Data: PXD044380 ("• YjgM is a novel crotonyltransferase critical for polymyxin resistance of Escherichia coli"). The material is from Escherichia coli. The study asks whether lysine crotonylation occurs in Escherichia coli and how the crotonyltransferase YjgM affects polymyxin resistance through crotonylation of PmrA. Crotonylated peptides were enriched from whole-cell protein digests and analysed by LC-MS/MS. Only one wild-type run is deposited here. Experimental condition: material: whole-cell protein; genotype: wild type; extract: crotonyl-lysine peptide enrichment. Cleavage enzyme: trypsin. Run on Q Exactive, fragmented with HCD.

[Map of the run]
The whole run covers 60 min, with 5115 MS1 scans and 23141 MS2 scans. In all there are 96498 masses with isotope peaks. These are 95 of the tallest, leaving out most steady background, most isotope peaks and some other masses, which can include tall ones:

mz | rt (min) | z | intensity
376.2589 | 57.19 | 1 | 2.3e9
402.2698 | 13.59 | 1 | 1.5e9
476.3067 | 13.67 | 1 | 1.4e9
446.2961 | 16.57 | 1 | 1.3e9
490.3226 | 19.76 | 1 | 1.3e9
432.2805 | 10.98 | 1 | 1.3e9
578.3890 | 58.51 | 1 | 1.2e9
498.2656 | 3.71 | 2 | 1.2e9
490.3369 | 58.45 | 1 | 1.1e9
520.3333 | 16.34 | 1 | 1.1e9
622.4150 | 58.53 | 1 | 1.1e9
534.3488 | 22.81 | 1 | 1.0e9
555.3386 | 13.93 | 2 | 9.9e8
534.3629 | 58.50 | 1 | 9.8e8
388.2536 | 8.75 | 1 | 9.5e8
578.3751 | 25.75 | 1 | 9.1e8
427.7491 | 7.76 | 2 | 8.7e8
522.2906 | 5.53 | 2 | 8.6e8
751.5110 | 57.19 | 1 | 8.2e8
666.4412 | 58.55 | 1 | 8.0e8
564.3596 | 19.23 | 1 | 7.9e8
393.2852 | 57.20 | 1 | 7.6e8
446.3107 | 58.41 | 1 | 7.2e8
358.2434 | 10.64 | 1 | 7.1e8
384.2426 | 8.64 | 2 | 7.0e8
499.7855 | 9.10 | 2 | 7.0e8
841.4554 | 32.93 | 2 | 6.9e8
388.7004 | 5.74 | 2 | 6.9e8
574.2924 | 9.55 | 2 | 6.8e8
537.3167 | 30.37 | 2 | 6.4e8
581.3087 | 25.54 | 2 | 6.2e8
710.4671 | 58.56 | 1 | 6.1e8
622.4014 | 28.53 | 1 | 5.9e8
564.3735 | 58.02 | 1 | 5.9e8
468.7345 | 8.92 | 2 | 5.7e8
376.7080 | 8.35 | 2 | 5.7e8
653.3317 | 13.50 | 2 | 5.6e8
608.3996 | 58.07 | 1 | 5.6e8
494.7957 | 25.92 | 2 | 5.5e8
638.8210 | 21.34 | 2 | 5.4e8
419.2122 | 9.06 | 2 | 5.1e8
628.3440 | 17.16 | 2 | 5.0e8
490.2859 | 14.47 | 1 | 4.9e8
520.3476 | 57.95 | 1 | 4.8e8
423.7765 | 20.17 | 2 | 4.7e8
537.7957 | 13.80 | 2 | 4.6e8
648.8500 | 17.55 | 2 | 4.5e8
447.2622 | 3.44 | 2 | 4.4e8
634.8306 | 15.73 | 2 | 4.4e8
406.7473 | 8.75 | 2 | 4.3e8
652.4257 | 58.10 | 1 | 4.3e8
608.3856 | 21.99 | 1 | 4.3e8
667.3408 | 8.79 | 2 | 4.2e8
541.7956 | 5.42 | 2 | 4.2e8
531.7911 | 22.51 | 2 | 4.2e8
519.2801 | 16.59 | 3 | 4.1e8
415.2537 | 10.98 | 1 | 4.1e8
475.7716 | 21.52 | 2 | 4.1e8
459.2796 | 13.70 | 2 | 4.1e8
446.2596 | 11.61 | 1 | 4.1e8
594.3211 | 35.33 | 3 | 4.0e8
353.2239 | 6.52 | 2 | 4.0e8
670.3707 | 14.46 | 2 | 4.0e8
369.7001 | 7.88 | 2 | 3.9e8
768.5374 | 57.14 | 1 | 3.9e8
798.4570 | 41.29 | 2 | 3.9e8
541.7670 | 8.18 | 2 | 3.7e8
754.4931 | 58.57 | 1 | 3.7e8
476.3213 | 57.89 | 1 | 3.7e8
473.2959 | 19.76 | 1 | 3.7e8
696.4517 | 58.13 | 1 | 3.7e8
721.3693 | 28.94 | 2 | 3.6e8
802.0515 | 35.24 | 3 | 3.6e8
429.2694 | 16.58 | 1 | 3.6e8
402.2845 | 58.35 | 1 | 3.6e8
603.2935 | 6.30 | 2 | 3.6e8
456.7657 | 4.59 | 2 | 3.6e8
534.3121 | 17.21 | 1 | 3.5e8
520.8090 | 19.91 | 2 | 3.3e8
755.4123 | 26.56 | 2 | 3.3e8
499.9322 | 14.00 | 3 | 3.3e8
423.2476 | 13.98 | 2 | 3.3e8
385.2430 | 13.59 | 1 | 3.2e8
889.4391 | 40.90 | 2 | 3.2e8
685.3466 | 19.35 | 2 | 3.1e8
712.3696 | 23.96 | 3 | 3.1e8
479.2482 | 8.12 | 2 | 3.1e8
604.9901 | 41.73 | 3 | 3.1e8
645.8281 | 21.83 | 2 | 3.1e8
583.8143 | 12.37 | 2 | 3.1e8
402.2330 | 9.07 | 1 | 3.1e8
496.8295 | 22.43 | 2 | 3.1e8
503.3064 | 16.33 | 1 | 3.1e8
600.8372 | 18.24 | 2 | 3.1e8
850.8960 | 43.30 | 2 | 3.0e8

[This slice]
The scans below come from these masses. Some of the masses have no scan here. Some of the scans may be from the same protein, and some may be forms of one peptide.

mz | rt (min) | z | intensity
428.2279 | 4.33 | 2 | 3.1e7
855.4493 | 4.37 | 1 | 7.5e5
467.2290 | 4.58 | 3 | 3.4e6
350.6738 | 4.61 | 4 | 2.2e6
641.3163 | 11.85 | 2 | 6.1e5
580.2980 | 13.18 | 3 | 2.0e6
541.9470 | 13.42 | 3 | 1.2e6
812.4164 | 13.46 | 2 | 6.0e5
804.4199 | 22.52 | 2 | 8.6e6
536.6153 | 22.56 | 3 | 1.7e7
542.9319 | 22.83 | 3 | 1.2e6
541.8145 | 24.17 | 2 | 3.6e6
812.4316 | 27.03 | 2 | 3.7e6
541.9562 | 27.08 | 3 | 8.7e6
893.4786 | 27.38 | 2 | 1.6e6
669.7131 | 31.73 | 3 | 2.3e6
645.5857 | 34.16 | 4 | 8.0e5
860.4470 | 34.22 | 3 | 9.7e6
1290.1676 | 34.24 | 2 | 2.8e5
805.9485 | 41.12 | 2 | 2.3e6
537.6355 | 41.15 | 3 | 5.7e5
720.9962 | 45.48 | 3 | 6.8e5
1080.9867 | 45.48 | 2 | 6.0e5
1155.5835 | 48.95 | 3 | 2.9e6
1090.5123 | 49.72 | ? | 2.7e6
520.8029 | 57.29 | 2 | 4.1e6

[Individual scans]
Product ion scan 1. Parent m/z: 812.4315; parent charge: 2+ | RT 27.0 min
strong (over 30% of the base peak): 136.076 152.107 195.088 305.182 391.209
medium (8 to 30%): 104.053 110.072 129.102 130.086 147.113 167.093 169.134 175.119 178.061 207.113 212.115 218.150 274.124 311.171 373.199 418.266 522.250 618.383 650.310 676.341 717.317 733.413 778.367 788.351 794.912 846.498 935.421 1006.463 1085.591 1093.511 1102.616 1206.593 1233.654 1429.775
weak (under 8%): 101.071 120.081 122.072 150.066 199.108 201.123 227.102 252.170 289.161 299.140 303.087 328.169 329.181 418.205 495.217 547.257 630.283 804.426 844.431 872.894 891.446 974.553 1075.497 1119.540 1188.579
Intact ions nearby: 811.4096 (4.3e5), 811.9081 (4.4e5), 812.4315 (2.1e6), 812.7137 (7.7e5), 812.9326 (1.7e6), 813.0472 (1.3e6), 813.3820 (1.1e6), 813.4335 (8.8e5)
Assignment: GHK(+68.03)MQQLDSIISAK
Assignment confidence: 99%
Fragment assignments: {"147.113": "y1", "218.150": "y2", "305.182": "y3", "418.266": "y4", "618.383": "y6", "733.413": "y7", "846.498": "y8", "974.553": "y9", "1102.616": "y10", "1233.654": "y11", "1429.775": "y12", "195.088": "b2", "391.209": "b3", "522.250": "b4", "650.310": "b5", "778.367": "b6", "891.446": "b7", "1093.511": "b9", "547.257": "b9²⁺", "1206.593": "b10", "129.102": "y1-H2O", "130.086": "y1-NH3", "201.123": "y2-NH3", "1085.591": "y10-NH3", "373.199": "b3-H2O", "1075.497": "b9-H2O", "1188.579": "b10-H2O", "167.093": "a2", "328.169": "internal-K(+68.03)M", "101.071": "imm(Q)", "104.053": "imm(M)", "110.072": "imm(H)"}

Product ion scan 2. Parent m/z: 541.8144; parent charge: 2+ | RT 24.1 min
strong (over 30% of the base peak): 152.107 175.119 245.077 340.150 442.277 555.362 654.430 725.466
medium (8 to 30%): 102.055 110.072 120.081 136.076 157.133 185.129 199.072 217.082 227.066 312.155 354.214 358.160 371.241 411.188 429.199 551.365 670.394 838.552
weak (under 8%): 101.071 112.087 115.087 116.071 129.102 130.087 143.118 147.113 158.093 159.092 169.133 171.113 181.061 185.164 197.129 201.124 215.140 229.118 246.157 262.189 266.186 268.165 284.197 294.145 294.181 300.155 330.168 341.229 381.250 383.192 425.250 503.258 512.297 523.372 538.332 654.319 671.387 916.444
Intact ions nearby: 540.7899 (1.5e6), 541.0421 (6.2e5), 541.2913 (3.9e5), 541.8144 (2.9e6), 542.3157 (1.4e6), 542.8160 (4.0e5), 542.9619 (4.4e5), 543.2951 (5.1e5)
Assignment: EDLAVLAK(+68.03)R
Assignment confidence: 99%
Fragment assignments: {"175.119": "y1", "371.241": "y2", "442.277": "y3", "555.362": "y4", "654.430": "y5", "725.466": "y6", "838.552": "y7", "245.077": "b2", "358.160": "b3", "429.199": "b4", "158.093": "y1-NH3", "354.214": "y2-NH3", "425.250": "y3-NH3", "538.332": "y4-NH3", "227.066": "b2-H2O", "340.150": "b3-H2O", "411.188": "b4-H2O", "102.055": "a1", "217.082": "a2", "330.168": "a3", "143.118": "internal-AV-CO", "157.133": "internal-LA-CO", "171.113": "internal-AV", "185.129": "internal-LA", "201.124": "internal-DL-CO", "229.118": "internal-DL", "268.165": "internal-AK(+68.03)", "284.197": "internal-LAV", "300.155": "internal-DLA", "381.250": "internal-LAK(+68.03)", "112.087": "imm(R-NH3)"}

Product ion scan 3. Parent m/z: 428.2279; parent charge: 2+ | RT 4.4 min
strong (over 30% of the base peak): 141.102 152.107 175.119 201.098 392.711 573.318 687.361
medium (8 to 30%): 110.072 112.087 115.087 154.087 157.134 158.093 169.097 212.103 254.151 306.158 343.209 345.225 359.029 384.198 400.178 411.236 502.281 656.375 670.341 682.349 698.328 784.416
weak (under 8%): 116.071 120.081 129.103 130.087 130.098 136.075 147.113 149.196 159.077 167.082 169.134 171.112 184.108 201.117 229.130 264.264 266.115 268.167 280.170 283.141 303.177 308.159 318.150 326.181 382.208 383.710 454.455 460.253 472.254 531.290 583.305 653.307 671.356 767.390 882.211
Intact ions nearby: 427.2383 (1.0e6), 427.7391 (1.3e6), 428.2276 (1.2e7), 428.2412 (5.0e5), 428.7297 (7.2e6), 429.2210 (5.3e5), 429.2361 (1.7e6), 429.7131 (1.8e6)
Assignment: APNAK(+68.03)MR
Assignment confidence: 99%
Fragment assignments: {"175.119": "y1", "306.158": "y2", "502.281": "y3", "573.318": "y4", "687.361": "y5", "784.416": "y6", "392.711": "y6²⁺", "169.097": "b2", "283.141": "b3", "158.093": "y1-NH3", "670.341": "y5-NH3", "767.390": "y6-NH3", "384.198": "y6-NH3²⁺", "266.115": "b3-NH3", "141.102": "a2", "184.108": "internal-PN-CO", "212.103": "internal-PN", "268.167": "internal-AK(+68.03)", "382.208": "internal-NAK(+68.03)", "112.087": "imm(R-NH3)"}

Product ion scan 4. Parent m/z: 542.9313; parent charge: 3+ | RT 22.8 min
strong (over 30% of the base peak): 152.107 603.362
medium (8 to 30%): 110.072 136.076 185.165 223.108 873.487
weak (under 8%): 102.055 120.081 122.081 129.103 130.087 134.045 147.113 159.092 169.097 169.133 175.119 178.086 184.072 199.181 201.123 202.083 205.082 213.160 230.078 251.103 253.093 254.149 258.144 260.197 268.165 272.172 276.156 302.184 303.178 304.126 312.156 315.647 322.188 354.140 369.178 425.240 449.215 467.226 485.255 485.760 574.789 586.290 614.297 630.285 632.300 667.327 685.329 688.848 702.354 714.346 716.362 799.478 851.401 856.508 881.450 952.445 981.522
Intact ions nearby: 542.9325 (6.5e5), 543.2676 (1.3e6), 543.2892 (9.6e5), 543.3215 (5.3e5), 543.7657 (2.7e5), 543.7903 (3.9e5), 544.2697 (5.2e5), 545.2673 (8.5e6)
Assignment: SYLDK(+68.03)THQFYEK
Assignment confidence: 99%
Fragment assignments: {"147.113": "y1", "276.156": "y2", "586.290": "y4", "714.346": "y5", "851.401": "y6", "952.445": "y7", "574.789": "y8²⁺", "632.300": "y9²⁺", "688.848": "y10²⁺", "251.103": "b2", "129.103": "y1-H2O", "130.087": "y1-NH3", "258.144": "y2-H2O", "667.327": "b10-H2O²⁺", "223.108": "a2", "425.240": "internal-LDK(+68.03)", "102.055": "imm(E)", "110.072": "imm(H)", "120.081": "imm(F)", "136.076": "imm(Y)"}

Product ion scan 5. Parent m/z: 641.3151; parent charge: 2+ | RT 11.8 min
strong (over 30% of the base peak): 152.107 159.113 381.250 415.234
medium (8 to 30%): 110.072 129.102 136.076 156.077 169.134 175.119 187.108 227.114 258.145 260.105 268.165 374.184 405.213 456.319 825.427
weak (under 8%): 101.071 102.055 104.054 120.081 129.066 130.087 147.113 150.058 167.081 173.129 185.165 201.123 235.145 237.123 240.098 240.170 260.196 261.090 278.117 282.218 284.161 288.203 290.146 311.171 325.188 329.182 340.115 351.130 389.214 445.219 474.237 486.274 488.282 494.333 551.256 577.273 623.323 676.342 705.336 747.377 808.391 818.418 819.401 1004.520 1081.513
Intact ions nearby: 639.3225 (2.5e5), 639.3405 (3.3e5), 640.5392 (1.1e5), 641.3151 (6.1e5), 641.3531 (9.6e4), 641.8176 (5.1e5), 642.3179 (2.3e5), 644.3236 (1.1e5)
Assignment: SVAAVGHDAK(+68.03)QM
Assignment confidence: 75%
Runners-up: something else [25%]
Fragment assignments: {"150.058": "y1", "278.117": "y2", "474.237": "y3", "187.108": "b2", "258.145": "b3", "329.182": "b4", "808.391": "b9", "1004.520": "b10", "260.105": "y2-H2O", "261.090": "y2-NH3", "311.171": "b4-H2O", "159.113": "a2", "101.071": "imm(Q)", "104.054": "imm(M)", "110.072": "imm(H)"}

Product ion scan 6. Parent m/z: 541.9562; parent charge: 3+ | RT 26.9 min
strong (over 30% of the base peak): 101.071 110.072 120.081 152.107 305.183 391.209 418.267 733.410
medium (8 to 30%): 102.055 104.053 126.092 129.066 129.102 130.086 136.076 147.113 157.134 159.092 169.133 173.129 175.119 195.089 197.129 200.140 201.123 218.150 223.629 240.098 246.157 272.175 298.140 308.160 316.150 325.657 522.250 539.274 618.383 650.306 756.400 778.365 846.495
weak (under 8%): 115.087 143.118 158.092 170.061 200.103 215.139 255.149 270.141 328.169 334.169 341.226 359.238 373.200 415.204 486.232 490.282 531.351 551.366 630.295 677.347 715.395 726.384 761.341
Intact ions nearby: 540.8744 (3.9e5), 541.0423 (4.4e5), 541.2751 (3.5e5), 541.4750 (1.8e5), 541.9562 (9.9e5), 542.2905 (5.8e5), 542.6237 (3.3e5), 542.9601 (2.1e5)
The same neutral mass as scan 1, in a different charge state and at about the same time. Shared peaks include scan 1's b6, y1, y2, y3, y4, y6, y7 and y8.
Assignment: GHK(+68.03)MQQLDSIISAK
Assignment confidence: 99%
Fragment assignments: {"147.113": "y1", "218.150": "y2", "305.183": "y3", "418.267": "y4", "531.351": "y5", "618.383": "y6", "733.410": "y7", "846.495": "y8", "715.395": "y12²⁺", "195.089": "b2", "391.209": "b3", "522.250": "b4", "650.306": "b5", "325.657": "b5²⁺", "778.365": "b6", "129.102": "y1-H2O", "130.086": "y1-NH3", "200.140": "y2-H2O", "201.123": "y2-NH3", "373.200": "b3-H2O", "761.341": "b6-NH3", "298.140": "internal-LDS-H2O", "316.150": "internal-LDS", "328.169": "internal-K(+68.03)M", "101.071": "imm(Q)", "104.053": "imm(M)", "110.072": "imm(H)"}

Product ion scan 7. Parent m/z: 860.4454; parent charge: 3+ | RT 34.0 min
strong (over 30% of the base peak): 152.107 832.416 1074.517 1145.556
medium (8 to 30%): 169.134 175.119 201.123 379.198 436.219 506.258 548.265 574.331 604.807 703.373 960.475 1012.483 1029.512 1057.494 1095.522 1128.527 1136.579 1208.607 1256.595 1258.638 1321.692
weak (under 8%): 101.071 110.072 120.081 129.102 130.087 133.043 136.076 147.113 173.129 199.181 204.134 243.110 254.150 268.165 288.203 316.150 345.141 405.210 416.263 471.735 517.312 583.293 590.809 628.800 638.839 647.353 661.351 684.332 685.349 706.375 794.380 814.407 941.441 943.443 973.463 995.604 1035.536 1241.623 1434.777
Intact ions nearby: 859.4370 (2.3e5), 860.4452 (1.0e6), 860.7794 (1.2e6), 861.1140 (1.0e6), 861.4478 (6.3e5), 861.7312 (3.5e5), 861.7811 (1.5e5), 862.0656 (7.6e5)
Assignment: ISDAAQAHFAK(+68.03)LLANQEEGTQIR
Assignment confidence: 99%
Fragment assignments: {"175.119": "y1", "288.203": "y2", "416.263": "y3", "517.312": "y4", "574.331": "y5", "703.373": "y6", "832.416": "y7", "960.475": "y8", "1074.517": "y9", "1145.556": "y10", "1258.638": "y11", "201.123": "b2", "316.150": "b3", "794.380": "b8", "941.441": "b9", "1012.483": "b10", "1208.607": "b11", "604.807": "b11²⁺", "1321.692": "b12", "661.351": "b12²⁺", "1434.777": "b13", "814.407": "y7-H2O", "943.443": "y8-NH3", "471.735": "y8-H2O²⁺", "1057.494": "y9-NH3", "1128.527": "y10-NH3", "1241.623": "y11-NH3", "173.129": "a2", "243.110": "internal-NQ", "268.165": "internal-AK(+68.03)", "345.141": "internal-SDAA", "101.071": "imm(Q)", "110.072": "imm(H)", "120.081": "imm(F)"}

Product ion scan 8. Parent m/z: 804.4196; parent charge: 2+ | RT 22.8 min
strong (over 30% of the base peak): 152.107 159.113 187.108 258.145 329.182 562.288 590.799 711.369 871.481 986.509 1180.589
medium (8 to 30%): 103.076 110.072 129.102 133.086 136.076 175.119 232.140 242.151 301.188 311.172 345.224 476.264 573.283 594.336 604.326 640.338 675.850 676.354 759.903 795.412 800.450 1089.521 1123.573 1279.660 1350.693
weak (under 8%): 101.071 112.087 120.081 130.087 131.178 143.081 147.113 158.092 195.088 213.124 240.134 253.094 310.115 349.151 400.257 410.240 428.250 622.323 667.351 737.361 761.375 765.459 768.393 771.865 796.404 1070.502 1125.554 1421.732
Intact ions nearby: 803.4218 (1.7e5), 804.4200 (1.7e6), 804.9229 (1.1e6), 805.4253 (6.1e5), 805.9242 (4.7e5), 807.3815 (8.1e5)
Assignment: SVAAVGHDAK(+68.03)QMLGR
Assignment confidence: 99%
Fragment assignments: {"175.119": "y1", "232.140": "y2", "345.224": "y3", "476.264": "y4", "604.326": "y5", "800.450": "y6", "871.481": "y7", "986.509": "y8", "1123.573": "y9", "562.288": "y9²⁺", "1180.589": "y10", "590.799": "y10²⁺", "1279.660": "y11", "640.338": "y11²⁺", "1350.693": "y12", "675.850": "y12²⁺", "1421.732": "y13", "711.369": "y13²⁺", "187.108": "b2", "258.145": "b3", "329.182": "b4", "428.250": "b5", "737.361": "b8", "158.092": "y1-NH3", "240.134": "b3-H2O", "311.172": "b4-H2O", "410.240": "b5-H2O", "159.113": "a2", "301.188": "a4", "400.257": "a5", "795.412": "p-H2O²⁺", "143.081": "internal-AA", "195.088": "internal-GH", "242.151": "internal-VAA", "253.094": "internal-HD", "310.115": "internal-GHD", "101.071": "imm(Q)", "110.072": "imm(H)", "112.087": "imm(R-NH3)", "676.354": "y12²⁺ isotope"}

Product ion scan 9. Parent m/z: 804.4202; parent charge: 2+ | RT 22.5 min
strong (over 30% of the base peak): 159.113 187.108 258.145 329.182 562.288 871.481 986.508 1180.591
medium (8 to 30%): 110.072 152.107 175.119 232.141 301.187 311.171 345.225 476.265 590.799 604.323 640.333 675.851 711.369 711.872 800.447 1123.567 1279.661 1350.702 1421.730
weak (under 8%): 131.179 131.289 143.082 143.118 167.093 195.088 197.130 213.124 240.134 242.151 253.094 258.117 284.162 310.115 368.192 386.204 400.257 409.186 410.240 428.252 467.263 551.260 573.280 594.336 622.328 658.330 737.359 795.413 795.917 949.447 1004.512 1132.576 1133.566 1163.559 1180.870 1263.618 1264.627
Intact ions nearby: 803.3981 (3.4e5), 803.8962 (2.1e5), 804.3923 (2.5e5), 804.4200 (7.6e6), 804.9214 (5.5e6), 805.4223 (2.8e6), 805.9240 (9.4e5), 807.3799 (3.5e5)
Same precursor as scan 8 and at about the same time. Shared peaks include scan 8's y10, y10²⁺, y11, y11²⁺, y12, y12²⁺, y13 and y13²⁺.
Assignment: SVAAVGHDAK(+68.03)QMLGR
Assignment confidence: 99%
Fragment assignments: {"175.119": "y1", "232.141": "y2", "345.225": "y3", "476.265": "y4", "604.323": "y5", "800.447": "y6", "871.481": "y7", "986.508": "y8", "1123.567": "y9", "562.288": "y9²⁺", "1180.591": "y10", "590.799": "y10²⁺", "1279.661": "y11", "640.333": "y11²⁺", "1350.702": "y12", "675.851": "y12²⁺", "1421.730": "y13", "711.369": "y13²⁺", "187.108": "b2", "258.145": "b3", "329.182": "b4", "428.252": "b5", "622.328": "b7", "737.359": "b8", "1004.512": "b10", "1132.576": "b11", "1263.618": "b12", "1163.559": "y10-NH3", "240.134": "b3-H2O", "311.171": "b4-H2O", "410.240": "b5-H2O", "467.263": "b6-H2O", "159.113": "a2", "301.187": "a4", "400.257": "a5", "594.336": "a7", "795.413": "p-H2O²⁺", "143.082": "internal-AA", "167.093": "internal-GH-CO", "195.088": "internal-GH", "242.151": "internal-VAA", "253.094": "internal-HD", "310.115": "internal-GHD", "409.186": "internal-VGHD", "110.072": "imm(H)", "711.872": "y13²⁺ isotope", "795.917": "p-H2O²⁺ isotope", "1264.627": "b12 isotope"}

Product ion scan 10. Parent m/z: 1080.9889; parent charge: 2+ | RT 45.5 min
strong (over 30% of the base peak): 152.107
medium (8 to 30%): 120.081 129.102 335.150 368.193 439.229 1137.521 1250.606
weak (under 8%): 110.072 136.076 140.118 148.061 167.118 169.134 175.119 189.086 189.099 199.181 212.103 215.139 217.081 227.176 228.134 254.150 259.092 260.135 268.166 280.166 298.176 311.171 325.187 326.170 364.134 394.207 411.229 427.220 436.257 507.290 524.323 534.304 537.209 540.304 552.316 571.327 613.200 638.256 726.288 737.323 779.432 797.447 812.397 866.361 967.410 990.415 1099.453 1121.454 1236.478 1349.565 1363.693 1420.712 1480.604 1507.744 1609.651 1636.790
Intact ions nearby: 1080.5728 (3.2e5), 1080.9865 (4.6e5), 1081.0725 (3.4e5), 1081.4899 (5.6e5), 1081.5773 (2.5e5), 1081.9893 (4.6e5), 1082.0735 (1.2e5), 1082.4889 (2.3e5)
Assignment: GGGK(+68.03)ALEMIDMHGGDLFSEE
Assignment confidence: 90%
Fragment assignments: {"148.061": "y1", "364.134": "y3", "990.415": "y9", "1121.454": "y10", "1236.478": "y11", "1349.565": "y12", "1480.604": "y13", "1609.651": "y14", "368.193": "b4", "439.229": "b5", "552.316": "b6", "812.397": "b8", "259.092": "y2-H2O", "534.304": "b6-H2O", "110.072": "imm(H)", "120.081": "imm(F)"}

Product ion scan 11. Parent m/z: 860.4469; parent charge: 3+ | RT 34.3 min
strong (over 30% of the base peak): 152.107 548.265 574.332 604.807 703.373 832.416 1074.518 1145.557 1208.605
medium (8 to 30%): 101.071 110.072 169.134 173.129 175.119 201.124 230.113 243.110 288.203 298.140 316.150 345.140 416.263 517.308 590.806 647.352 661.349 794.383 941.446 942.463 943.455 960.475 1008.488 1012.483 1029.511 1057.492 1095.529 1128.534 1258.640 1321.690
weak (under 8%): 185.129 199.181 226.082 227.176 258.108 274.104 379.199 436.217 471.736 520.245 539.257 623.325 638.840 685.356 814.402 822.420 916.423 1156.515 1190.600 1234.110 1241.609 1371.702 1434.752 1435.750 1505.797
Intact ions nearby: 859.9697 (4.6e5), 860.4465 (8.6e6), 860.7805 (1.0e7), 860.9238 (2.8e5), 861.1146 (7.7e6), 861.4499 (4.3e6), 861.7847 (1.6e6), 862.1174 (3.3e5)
Same precursor as scan 7 and at about the same time. The peaks in common include that scan's y4, y5, y6, y7, y8, y9, y10 and y11.
Assignment: ISDAAQAHFAK(+68.03)LLANQEEGTQIR
Assignment confidence: 99%
Fragment assignments: {"175.119": "y1", "288.203": "y2", "416.263": "y3", "517.308": "y4", "574.332": "y5", "703.373": "y6", "832.416": "y7", "960.475": "y8", "1074.518": "y9", "1145.557": "y10", "1258.640": "y11", "201.124": "b2", "316.150": "b3", "794.383": "b8", "941.446": "b9", "1012.483": "b10", "1208.605": "b11", "604.807": "b11²⁺", "1321.690": "b12", "661.349": "b12²⁺", "685.356": "y6-H2O", "814.402": "y7-H2O", "942.463": "y8-H2O", "943.455": "y8-NH3", "471.736": "y8-H2O²⁺", "1057.492": "y9-NH3", "1128.534": "y10-NH3", "1241.609": "y11-NH3", "298.140": "b3-H2O", "1190.600": "b11-H2O", "173.129": "a2", "185.129": "internal-LA", "199.181": "internal-LL-CO", "227.176": "internal-LL", "230.113": "internal-TQ", "243.110": "internal-NQ", "258.108": "internal-QE", "274.104": "internal-SDA", "345.140": "internal-SDAA", "101.071": "imm(Q)", "110.072": "imm(H)"}

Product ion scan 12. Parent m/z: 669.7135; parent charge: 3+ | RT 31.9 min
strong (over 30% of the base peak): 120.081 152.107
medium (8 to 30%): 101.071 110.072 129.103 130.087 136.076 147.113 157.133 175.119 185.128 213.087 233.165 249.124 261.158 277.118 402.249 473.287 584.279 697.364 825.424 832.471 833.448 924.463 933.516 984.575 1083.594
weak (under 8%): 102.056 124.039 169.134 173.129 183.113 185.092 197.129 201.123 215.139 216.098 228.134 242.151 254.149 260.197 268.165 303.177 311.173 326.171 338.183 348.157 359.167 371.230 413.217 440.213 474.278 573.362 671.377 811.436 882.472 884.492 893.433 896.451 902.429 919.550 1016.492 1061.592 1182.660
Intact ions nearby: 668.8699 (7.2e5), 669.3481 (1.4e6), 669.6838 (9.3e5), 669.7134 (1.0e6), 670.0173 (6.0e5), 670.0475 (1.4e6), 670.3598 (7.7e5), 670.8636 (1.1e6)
Assignment: SRDPQLQVVTNK(+68.03)AIELK
Assignment confidence: 99%
Fragment assignments: {"147.113": "y1", "260.197": "y2", "573.362": "y5", "984.575": "y8", "359.167": "b3", "584.279": "b5", "697.364": "b6", "825.424": "b7", "413.217": "b7²⁺", "129.103": "y1-H2O", "130.087": "y1-NH3", "371.230": "y3-H2O", "101.071": "imm(Q)", "102.056": "imm(E)"}

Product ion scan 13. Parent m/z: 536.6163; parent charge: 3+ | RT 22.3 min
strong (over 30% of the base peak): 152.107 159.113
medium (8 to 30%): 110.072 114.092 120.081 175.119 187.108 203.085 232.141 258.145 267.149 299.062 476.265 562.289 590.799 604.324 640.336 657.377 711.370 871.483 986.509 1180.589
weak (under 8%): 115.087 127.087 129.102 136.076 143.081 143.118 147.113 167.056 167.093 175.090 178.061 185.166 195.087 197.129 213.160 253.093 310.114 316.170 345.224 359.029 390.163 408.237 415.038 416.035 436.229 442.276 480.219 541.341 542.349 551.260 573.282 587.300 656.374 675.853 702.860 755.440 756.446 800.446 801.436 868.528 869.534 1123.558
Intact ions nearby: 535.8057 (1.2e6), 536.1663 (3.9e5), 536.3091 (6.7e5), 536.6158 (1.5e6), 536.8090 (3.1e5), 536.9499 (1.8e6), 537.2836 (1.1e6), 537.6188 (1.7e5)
Same neutral mass as scan 9, in a different charge state and at about the same time. Recurring here: scan 9's y7, y8, y9²⁺, y10, y10²⁺, y11²⁺, y12²⁺ and y13²⁺.
Assignment: SVAAVGHDAK(+68.03)QMLGR
Assignment confidence: 99%
Fragment assignments: {"175.119": "y1", "232.141": "y2", "345.224": "y3", "476.265": "y4", "604.324": "y5", "800.446": "y6", "871.483": "y7", "986.509": "y8", "562.289": "y9²⁺", "1180.589": "y10", "590.799": "y10²⁺", "640.336": "y11²⁺", "675.853": "y12²⁺", "711.370": "y13²⁺", "187.108": "b2", "258.145": "b3", "587.300": "y5-NH3", "702.860": "y13-NH3²⁺", "159.113": "a2", "115.087": "internal-AA-CO", "143.081": "internal-AA", "167.093": "internal-GH-CO", "195.087": "internal-GH", "253.093": "internal-HD", "310.114": "internal-GHD", "110.072": "imm(H)"}

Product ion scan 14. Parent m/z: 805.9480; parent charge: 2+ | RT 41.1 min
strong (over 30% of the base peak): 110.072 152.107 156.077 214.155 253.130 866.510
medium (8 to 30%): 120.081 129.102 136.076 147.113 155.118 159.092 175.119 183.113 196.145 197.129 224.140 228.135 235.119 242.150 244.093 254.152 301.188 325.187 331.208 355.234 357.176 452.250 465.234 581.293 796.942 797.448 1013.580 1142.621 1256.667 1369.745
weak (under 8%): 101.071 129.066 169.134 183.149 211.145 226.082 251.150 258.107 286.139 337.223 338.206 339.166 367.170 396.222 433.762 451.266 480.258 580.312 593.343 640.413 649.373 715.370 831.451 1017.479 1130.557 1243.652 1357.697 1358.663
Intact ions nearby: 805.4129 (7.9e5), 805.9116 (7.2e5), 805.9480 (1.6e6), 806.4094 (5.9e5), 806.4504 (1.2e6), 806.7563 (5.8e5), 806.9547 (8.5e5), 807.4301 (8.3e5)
Assignment: QLLNEFPELK(+68.03)GVR
Assignment confidence: 99%
Fragment assignments: {"175.119": "y1", "331.208": "y3", "640.413": "y5", "866.510": "y7", "433.762": "y7²⁺", "1013.580": "y8", "1142.621": "y9", "1256.667": "y10", "1369.745": "y11", "242.150": "b2", "355.234": "b3", "224.140": "b2-H2O", "337.223": "b3-H2O", "338.206": "b3-NH3", "451.266": "b4-H2O", "452.250": "b4-NH3", "580.312": "b5-H2O", "581.293": "b5-NH3", "101.071": "a1", "214.155": "a2", "796.942": "p-H2O²⁺", "226.082": "internal-NE-H2O", "228.135": "internal-LN", "244.093": "internal-NE", "254.152": "internal-K(+68.03)G", "339.166": "internal-LNE-H2O", "357.176": "internal-LNE", "120.081": "imm(F)", "797.448": "p-H2O²⁺ isotope"}

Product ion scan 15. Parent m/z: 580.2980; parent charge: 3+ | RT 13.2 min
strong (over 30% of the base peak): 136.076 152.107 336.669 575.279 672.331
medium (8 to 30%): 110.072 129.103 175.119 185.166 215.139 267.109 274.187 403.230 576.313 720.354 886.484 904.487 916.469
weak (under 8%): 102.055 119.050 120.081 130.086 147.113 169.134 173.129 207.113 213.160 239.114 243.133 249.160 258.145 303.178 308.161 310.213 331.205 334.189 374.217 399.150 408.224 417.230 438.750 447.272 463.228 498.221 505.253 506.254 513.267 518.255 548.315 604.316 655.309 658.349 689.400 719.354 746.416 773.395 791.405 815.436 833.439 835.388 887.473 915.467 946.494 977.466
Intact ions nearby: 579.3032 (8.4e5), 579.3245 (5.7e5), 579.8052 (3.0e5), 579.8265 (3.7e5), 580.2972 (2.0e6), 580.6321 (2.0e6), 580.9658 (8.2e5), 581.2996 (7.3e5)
Assignment: IK(+68.03)HEIGSAYPGDEVR
Assignment confidence: 99%
Fragment assignments: {"175.119": "y1", "274.187": "y2", "403.230": "y3", "518.255": "y4", "575.279": "y5", "672.331": "y6", "336.669": "y6²⁺", "835.388": "y7", "310.213": "b2", "447.272": "b3", "576.313": "b4", "689.400": "b5", "746.416": "b6", "417.230": "b7²⁺", "904.487": "b8", "655.309": "y6-NH3", "815.436": "b7-H2O", "408.224": "b7-H2O²⁺", "886.484": "b8-H2O", "887.473": "b8-NH3", "215.139": "internal-EI-CO", "239.114": "internal-HE-CO", "243.133": "internal-EI", "258.145": "internal-IGS", "267.109": "internal-HE", "334.189": "internal-K(+68.03)H", "399.150": "internal-PGDE", "463.228": "internal-K(+68.03)HE", "498.221": "internal-PGDEV", "102.055": "imm(E)", "110.072": "imm(H)", "136.076": "imm(Y)"}

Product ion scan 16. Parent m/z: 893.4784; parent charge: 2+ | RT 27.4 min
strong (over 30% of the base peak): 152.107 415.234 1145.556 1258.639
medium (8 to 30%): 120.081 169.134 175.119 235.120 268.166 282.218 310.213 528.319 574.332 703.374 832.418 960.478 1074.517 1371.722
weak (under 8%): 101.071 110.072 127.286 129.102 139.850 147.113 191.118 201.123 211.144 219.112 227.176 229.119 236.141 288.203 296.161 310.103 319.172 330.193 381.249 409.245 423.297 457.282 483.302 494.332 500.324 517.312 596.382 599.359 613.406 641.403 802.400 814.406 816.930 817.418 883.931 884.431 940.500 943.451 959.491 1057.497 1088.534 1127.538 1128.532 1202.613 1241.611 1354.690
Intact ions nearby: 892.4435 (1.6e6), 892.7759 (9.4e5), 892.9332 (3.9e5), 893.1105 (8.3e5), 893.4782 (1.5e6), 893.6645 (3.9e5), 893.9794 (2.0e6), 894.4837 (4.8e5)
Relative to scan 7, this peptide measures about 793.37 Da lighter. Shared peaks include scan 7's y4, y5, y6, y7, y8, y9, y10 and y11. Shifted by that mass: that scan's b10 to 219.112 (b2 here), b11 to 415.234 (b3 here), b12 to 528.319 (b4 here), b13 to 641.403 (b5 here).
Assignment: FAK(+68.03)LLANQEEGTQIR
Assignment confidence: 90%
Fragment assignments: {"175.119": "y1", "288.203": "y2", "517.312": "y4", "574.332": "y5", "703.374": "y6", "832.418": "y7", "960.478": "y8", "1074.517": "y9", "1145.556": "y10", "1258.639": "y11", "1371.722": "y12", "219.112": "b2", "415.234": "b3", "528.319": "b4", "641.403": "b5", "814.406": "y7-H2O", "943.451": "y8-NH3", "1057.497": "y9-NH3", "1127.538": "y10-H2O", "1128.532": "y10-NH3", "1241.611": "y11-NH3", "1354.690": "y12-NH3", "191.118": "a2", "500.324": "a4", "613.406": "a5", "227.176": "internal-LL", "268.166": "internal-AK(+68.03)", "282.218": "internal-K(+68.03)L-CO", "310.213": "internal-K(+68.03)L", "381.249": "internal-AK(+68.03)L", "423.297": "internal-K(+68.03)LL", "494.332": "internal-AK(+68.03)LL", "101.071": "imm(Q)", "120.081": "imm(F)"}

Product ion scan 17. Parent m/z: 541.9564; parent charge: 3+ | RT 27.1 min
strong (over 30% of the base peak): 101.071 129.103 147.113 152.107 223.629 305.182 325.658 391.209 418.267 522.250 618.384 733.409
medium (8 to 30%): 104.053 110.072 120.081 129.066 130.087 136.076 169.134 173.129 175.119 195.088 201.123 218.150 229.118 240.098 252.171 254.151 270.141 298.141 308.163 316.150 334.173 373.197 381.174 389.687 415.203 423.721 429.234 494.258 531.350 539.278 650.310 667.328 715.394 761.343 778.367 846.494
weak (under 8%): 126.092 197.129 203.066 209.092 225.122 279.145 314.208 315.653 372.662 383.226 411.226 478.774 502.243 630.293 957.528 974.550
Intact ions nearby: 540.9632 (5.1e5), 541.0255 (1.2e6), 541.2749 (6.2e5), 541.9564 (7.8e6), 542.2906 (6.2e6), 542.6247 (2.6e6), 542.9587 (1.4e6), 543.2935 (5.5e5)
The same precursor as scan 6 and at about the same time. Shared peaks include scan 6's y2, y3, y4, y5, y6, y7, y8 and y12²⁺.
Assignment: GHK(+68.03)MQQLDSIISAK
Assignment confidence: 99%
Fragment assignments: {"147.113": "y1", "218.150": "y2", "305.182": "y3", "418.267": "y4", "531.350": "y5", "618.384": "y6", "733.409": "y7", "846.494": "y8", "974.550": "y9", "715.394": "y12²⁺", "195.088": "b2", "391.209": "b3", "522.250": "b4", "650.310": "b5", "325.658": "b5²⁺", "778.367": "b6", "389.687": "b6²⁺", "129.103": "y1-H2O", "130.087": "y1-NH3", "201.123": "y2-NH3", "957.528": "y9-NH3", "478.774": "y9-H2O²⁺", "373.197": "b3-H2O", "761.343": "b6-NH3", "381.174": "b6-NH3²⁺", "494.258": "a4", "203.066": "internal-DS", "229.118": "internal-LD", "298.141": "internal-LDS-H2O", "314.208": "internal-SII", "316.150": "internal-LDS", "429.234": "internal-LDSI", "101.071": "imm(Q)", "104.053": "imm(M)", "110.072": "imm(H)"}

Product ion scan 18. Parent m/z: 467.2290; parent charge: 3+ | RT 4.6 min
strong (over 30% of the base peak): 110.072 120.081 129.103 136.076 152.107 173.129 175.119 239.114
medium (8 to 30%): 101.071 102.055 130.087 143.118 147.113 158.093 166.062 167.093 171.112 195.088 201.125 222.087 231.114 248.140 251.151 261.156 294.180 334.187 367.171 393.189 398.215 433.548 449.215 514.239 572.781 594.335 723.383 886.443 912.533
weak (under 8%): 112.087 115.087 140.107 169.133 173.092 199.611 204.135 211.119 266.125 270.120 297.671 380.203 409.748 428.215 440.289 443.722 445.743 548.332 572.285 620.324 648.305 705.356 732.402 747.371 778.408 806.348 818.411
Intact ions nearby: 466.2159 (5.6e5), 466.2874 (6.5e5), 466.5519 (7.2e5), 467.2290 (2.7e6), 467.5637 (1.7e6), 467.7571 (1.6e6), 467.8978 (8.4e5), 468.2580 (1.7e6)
Assignment: THQFYEK(+68.03)HGGK
Assignment confidence: 99%
Fragment assignments: {"147.113": "y1", "204.135": "y2", "261.156": "y3", "398.215": "y4", "199.611": "y4²⁺", "594.335": "y5", "297.671": "y5²⁺", "723.383": "y6", "886.443": "y7", "443.722": "y7²⁺", "433.548": "y10³⁺", "239.114": "b2", "367.171": "b3", "514.239": "b4", "806.348": "b6", "129.103": "y1-H2O", "130.087": "y1-NH3", "380.203": "y4-H2O", "572.285": "y9-H2O²⁺", "572.781": "y9-NH3²⁺", "211.119": "a2", "167.093": "internal-HG-CO", "195.088": "internal-HG", "266.125": "internal-HQ", "334.187": "internal-K(+68.03)H", "101.071": "imm(Q)", "102.055": "imm(E)", "110.072": "imm(H)", "120.081": "imm(F)", "136.076": "imm(Y)"}

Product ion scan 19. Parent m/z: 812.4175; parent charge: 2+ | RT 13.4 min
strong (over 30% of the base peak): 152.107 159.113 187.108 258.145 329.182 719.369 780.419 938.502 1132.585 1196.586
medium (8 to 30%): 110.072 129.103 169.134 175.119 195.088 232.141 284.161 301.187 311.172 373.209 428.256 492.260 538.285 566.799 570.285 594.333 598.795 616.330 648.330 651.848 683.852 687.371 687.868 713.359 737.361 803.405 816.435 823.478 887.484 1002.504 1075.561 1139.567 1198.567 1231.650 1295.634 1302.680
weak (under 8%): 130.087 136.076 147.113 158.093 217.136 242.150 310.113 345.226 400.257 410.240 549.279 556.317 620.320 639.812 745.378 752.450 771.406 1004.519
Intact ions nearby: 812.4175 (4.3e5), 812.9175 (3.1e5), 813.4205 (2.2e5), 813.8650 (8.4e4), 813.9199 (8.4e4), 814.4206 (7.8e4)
Relative to scan 13, the neutral mass is about 15.99 Da heavier. The peaks in common include that scan's b2, b3, y1, y2 and y3. Moved by the same mass: that scan's y4 to 492.260, y5 to 620.320, y6 to 816.435, y7 to 887.484, y8 to 1002.504.
Assignment: SVAAVGHDAK(+68.03)QM(+15.99)LGR
Assignment confidence: 99%
Fragment assignments: {"175.119": "y1", "232.141": "y2", "345.226": "y3", "492.260": "y4", "620.320": "y5", "816.435": "y6", "887.484": "y7", "1002.504": "y8", "1139.567": "y9", "570.285": "y9²⁺", "1196.586": "y10", "598.795": "y10²⁺", "648.330": "y11²⁺", "683.852": "y12²⁺", "719.369": "y13²⁺", "187.108": "b2", "258.145": "b3", "329.182": "b4", "428.256": "b5", "737.361": "b8", "1004.519": "b10", "1132.585": "b11", "566.799": "b11²⁺", "158.093": "y1-NH3", "556.317": "y5-CH4SO", "823.478": "y7-CH4SO", "938.502": "y8-CH4SO", "1075.561": "y9-CH4SO", "538.285": "y9-CH4SO²⁺", "1231.650": "y11-CH4SO", "616.330": "y11-CH4SO²⁺", "639.812": "y11-NH3²⁺", "651.848": "y12-CH4SO²⁺", "687.371": "y13-CH4SO²⁺", "311.172": "b4-H2O", "410.240": "b5-H2O", "159.113": "a2", "301.187": "a4", "400.257": "a5", "780.419": "p-CH4SO²⁺", "803.405": "p-H2O²⁺", "195.088": "internal-GH", "242.150": "internal-VAA", "310.113": "internal-GHD", "110.072": "imm(H)", "687.868": "y13-CH4SO²⁺ isotope"}

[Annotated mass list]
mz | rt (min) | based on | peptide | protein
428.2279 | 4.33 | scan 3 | APNAK(+68.03)MR | nfuA
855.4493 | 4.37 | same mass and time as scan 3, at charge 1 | APNAK(+68.03)MR | nfuA
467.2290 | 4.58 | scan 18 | THQFYEK(+68.03)HGGK | dedA
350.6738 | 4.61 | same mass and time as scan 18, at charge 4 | THQFYEK(+68.03)HGGK | dedA
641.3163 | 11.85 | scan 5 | SVAAVGHDAK(+68.03)QM (uncertain) | mreB, if the peptide is right
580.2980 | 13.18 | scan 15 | IK(+68.03)HEIGSAYPGDEVR | mreB
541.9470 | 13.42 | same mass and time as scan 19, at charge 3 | SVAAVGHDAK(+68.03)QM(+15.99)LGR | mreB
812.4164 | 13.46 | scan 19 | SVAAVGHDAK(+68.03)QM(+15.99)LGR | mreB
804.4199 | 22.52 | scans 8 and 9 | SVAAVGHDAK(+68.03)QMLGR | mreB
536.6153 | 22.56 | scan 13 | SVAAVGHDAK(+68.03)QMLGR | mreB
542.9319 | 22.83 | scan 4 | SYLDK(+68.03)THQFYEK | dedA
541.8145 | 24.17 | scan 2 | EDLAVLAK(+68.03)R | dcrB
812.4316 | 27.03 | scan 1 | GHK(+68.03)MQQLDSIISAK | dcrB
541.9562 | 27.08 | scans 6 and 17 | GHK(+68.03)MQQLDSIISAK | dcrB
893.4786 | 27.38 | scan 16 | FAK(+68.03)LLANQEEGTQIR | nfuA
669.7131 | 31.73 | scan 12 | SRDPQLQVVTNK(+68.03)AIELK | dcrB
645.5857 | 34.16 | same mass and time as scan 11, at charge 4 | ISDAAQAHFAK(+68.03)LLANQEEGTQIR | nfuA
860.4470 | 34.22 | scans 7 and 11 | ISDAAQAHFAK(+68.03)LLANQEEGTQIR | nfuA
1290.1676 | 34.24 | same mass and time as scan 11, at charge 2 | ISDAAQAHFAK(+68.03)LLANQEEGTQIR | nfuA
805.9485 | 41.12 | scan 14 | QLLNEFPELK(+68.03)GVR | nfuA
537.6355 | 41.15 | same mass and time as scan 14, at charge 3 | QLLNEFPELK(+68.03)GVR | nfuA
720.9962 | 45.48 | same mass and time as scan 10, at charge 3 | GGGK(+68.03)ALEMIDMHGGDLFSEE | mreB
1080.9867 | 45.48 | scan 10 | GGGK(+68.03)ALEMIDMHGGDLFSEE | mreB
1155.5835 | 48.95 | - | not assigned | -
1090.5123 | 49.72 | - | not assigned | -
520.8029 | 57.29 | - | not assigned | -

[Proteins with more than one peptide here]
- Scans 1, 2, 6, 12 and 17: 3 peptides of Inner membrane lipoprotein DcrB (dcrB, P0AEE1). These scans cover residues 94-102 and 109-139 of its 185 residues.
- Scans 3, 7, 11, 14 and 16: 4 peptides of Fe/S biogenesis protein NfuA (nfuA, P63022). These scans cover residues 4-26, 93-99 and 166-178 of its 191 residues.
- Scans 4 and 18: 2 peptides of Protein DedA (dedA, P0ABP7). These scans cover residues 112-127 of its 219 residues.
- Scans 8, 9, 10, 13, 15 and 19: 3 peptides of Cell shape-determining protein MreB (mreB, P0A9X4). These scans cover residues 51-65, 218-232 and 328-347 of its 347 residues. Scan 5 may belong here too.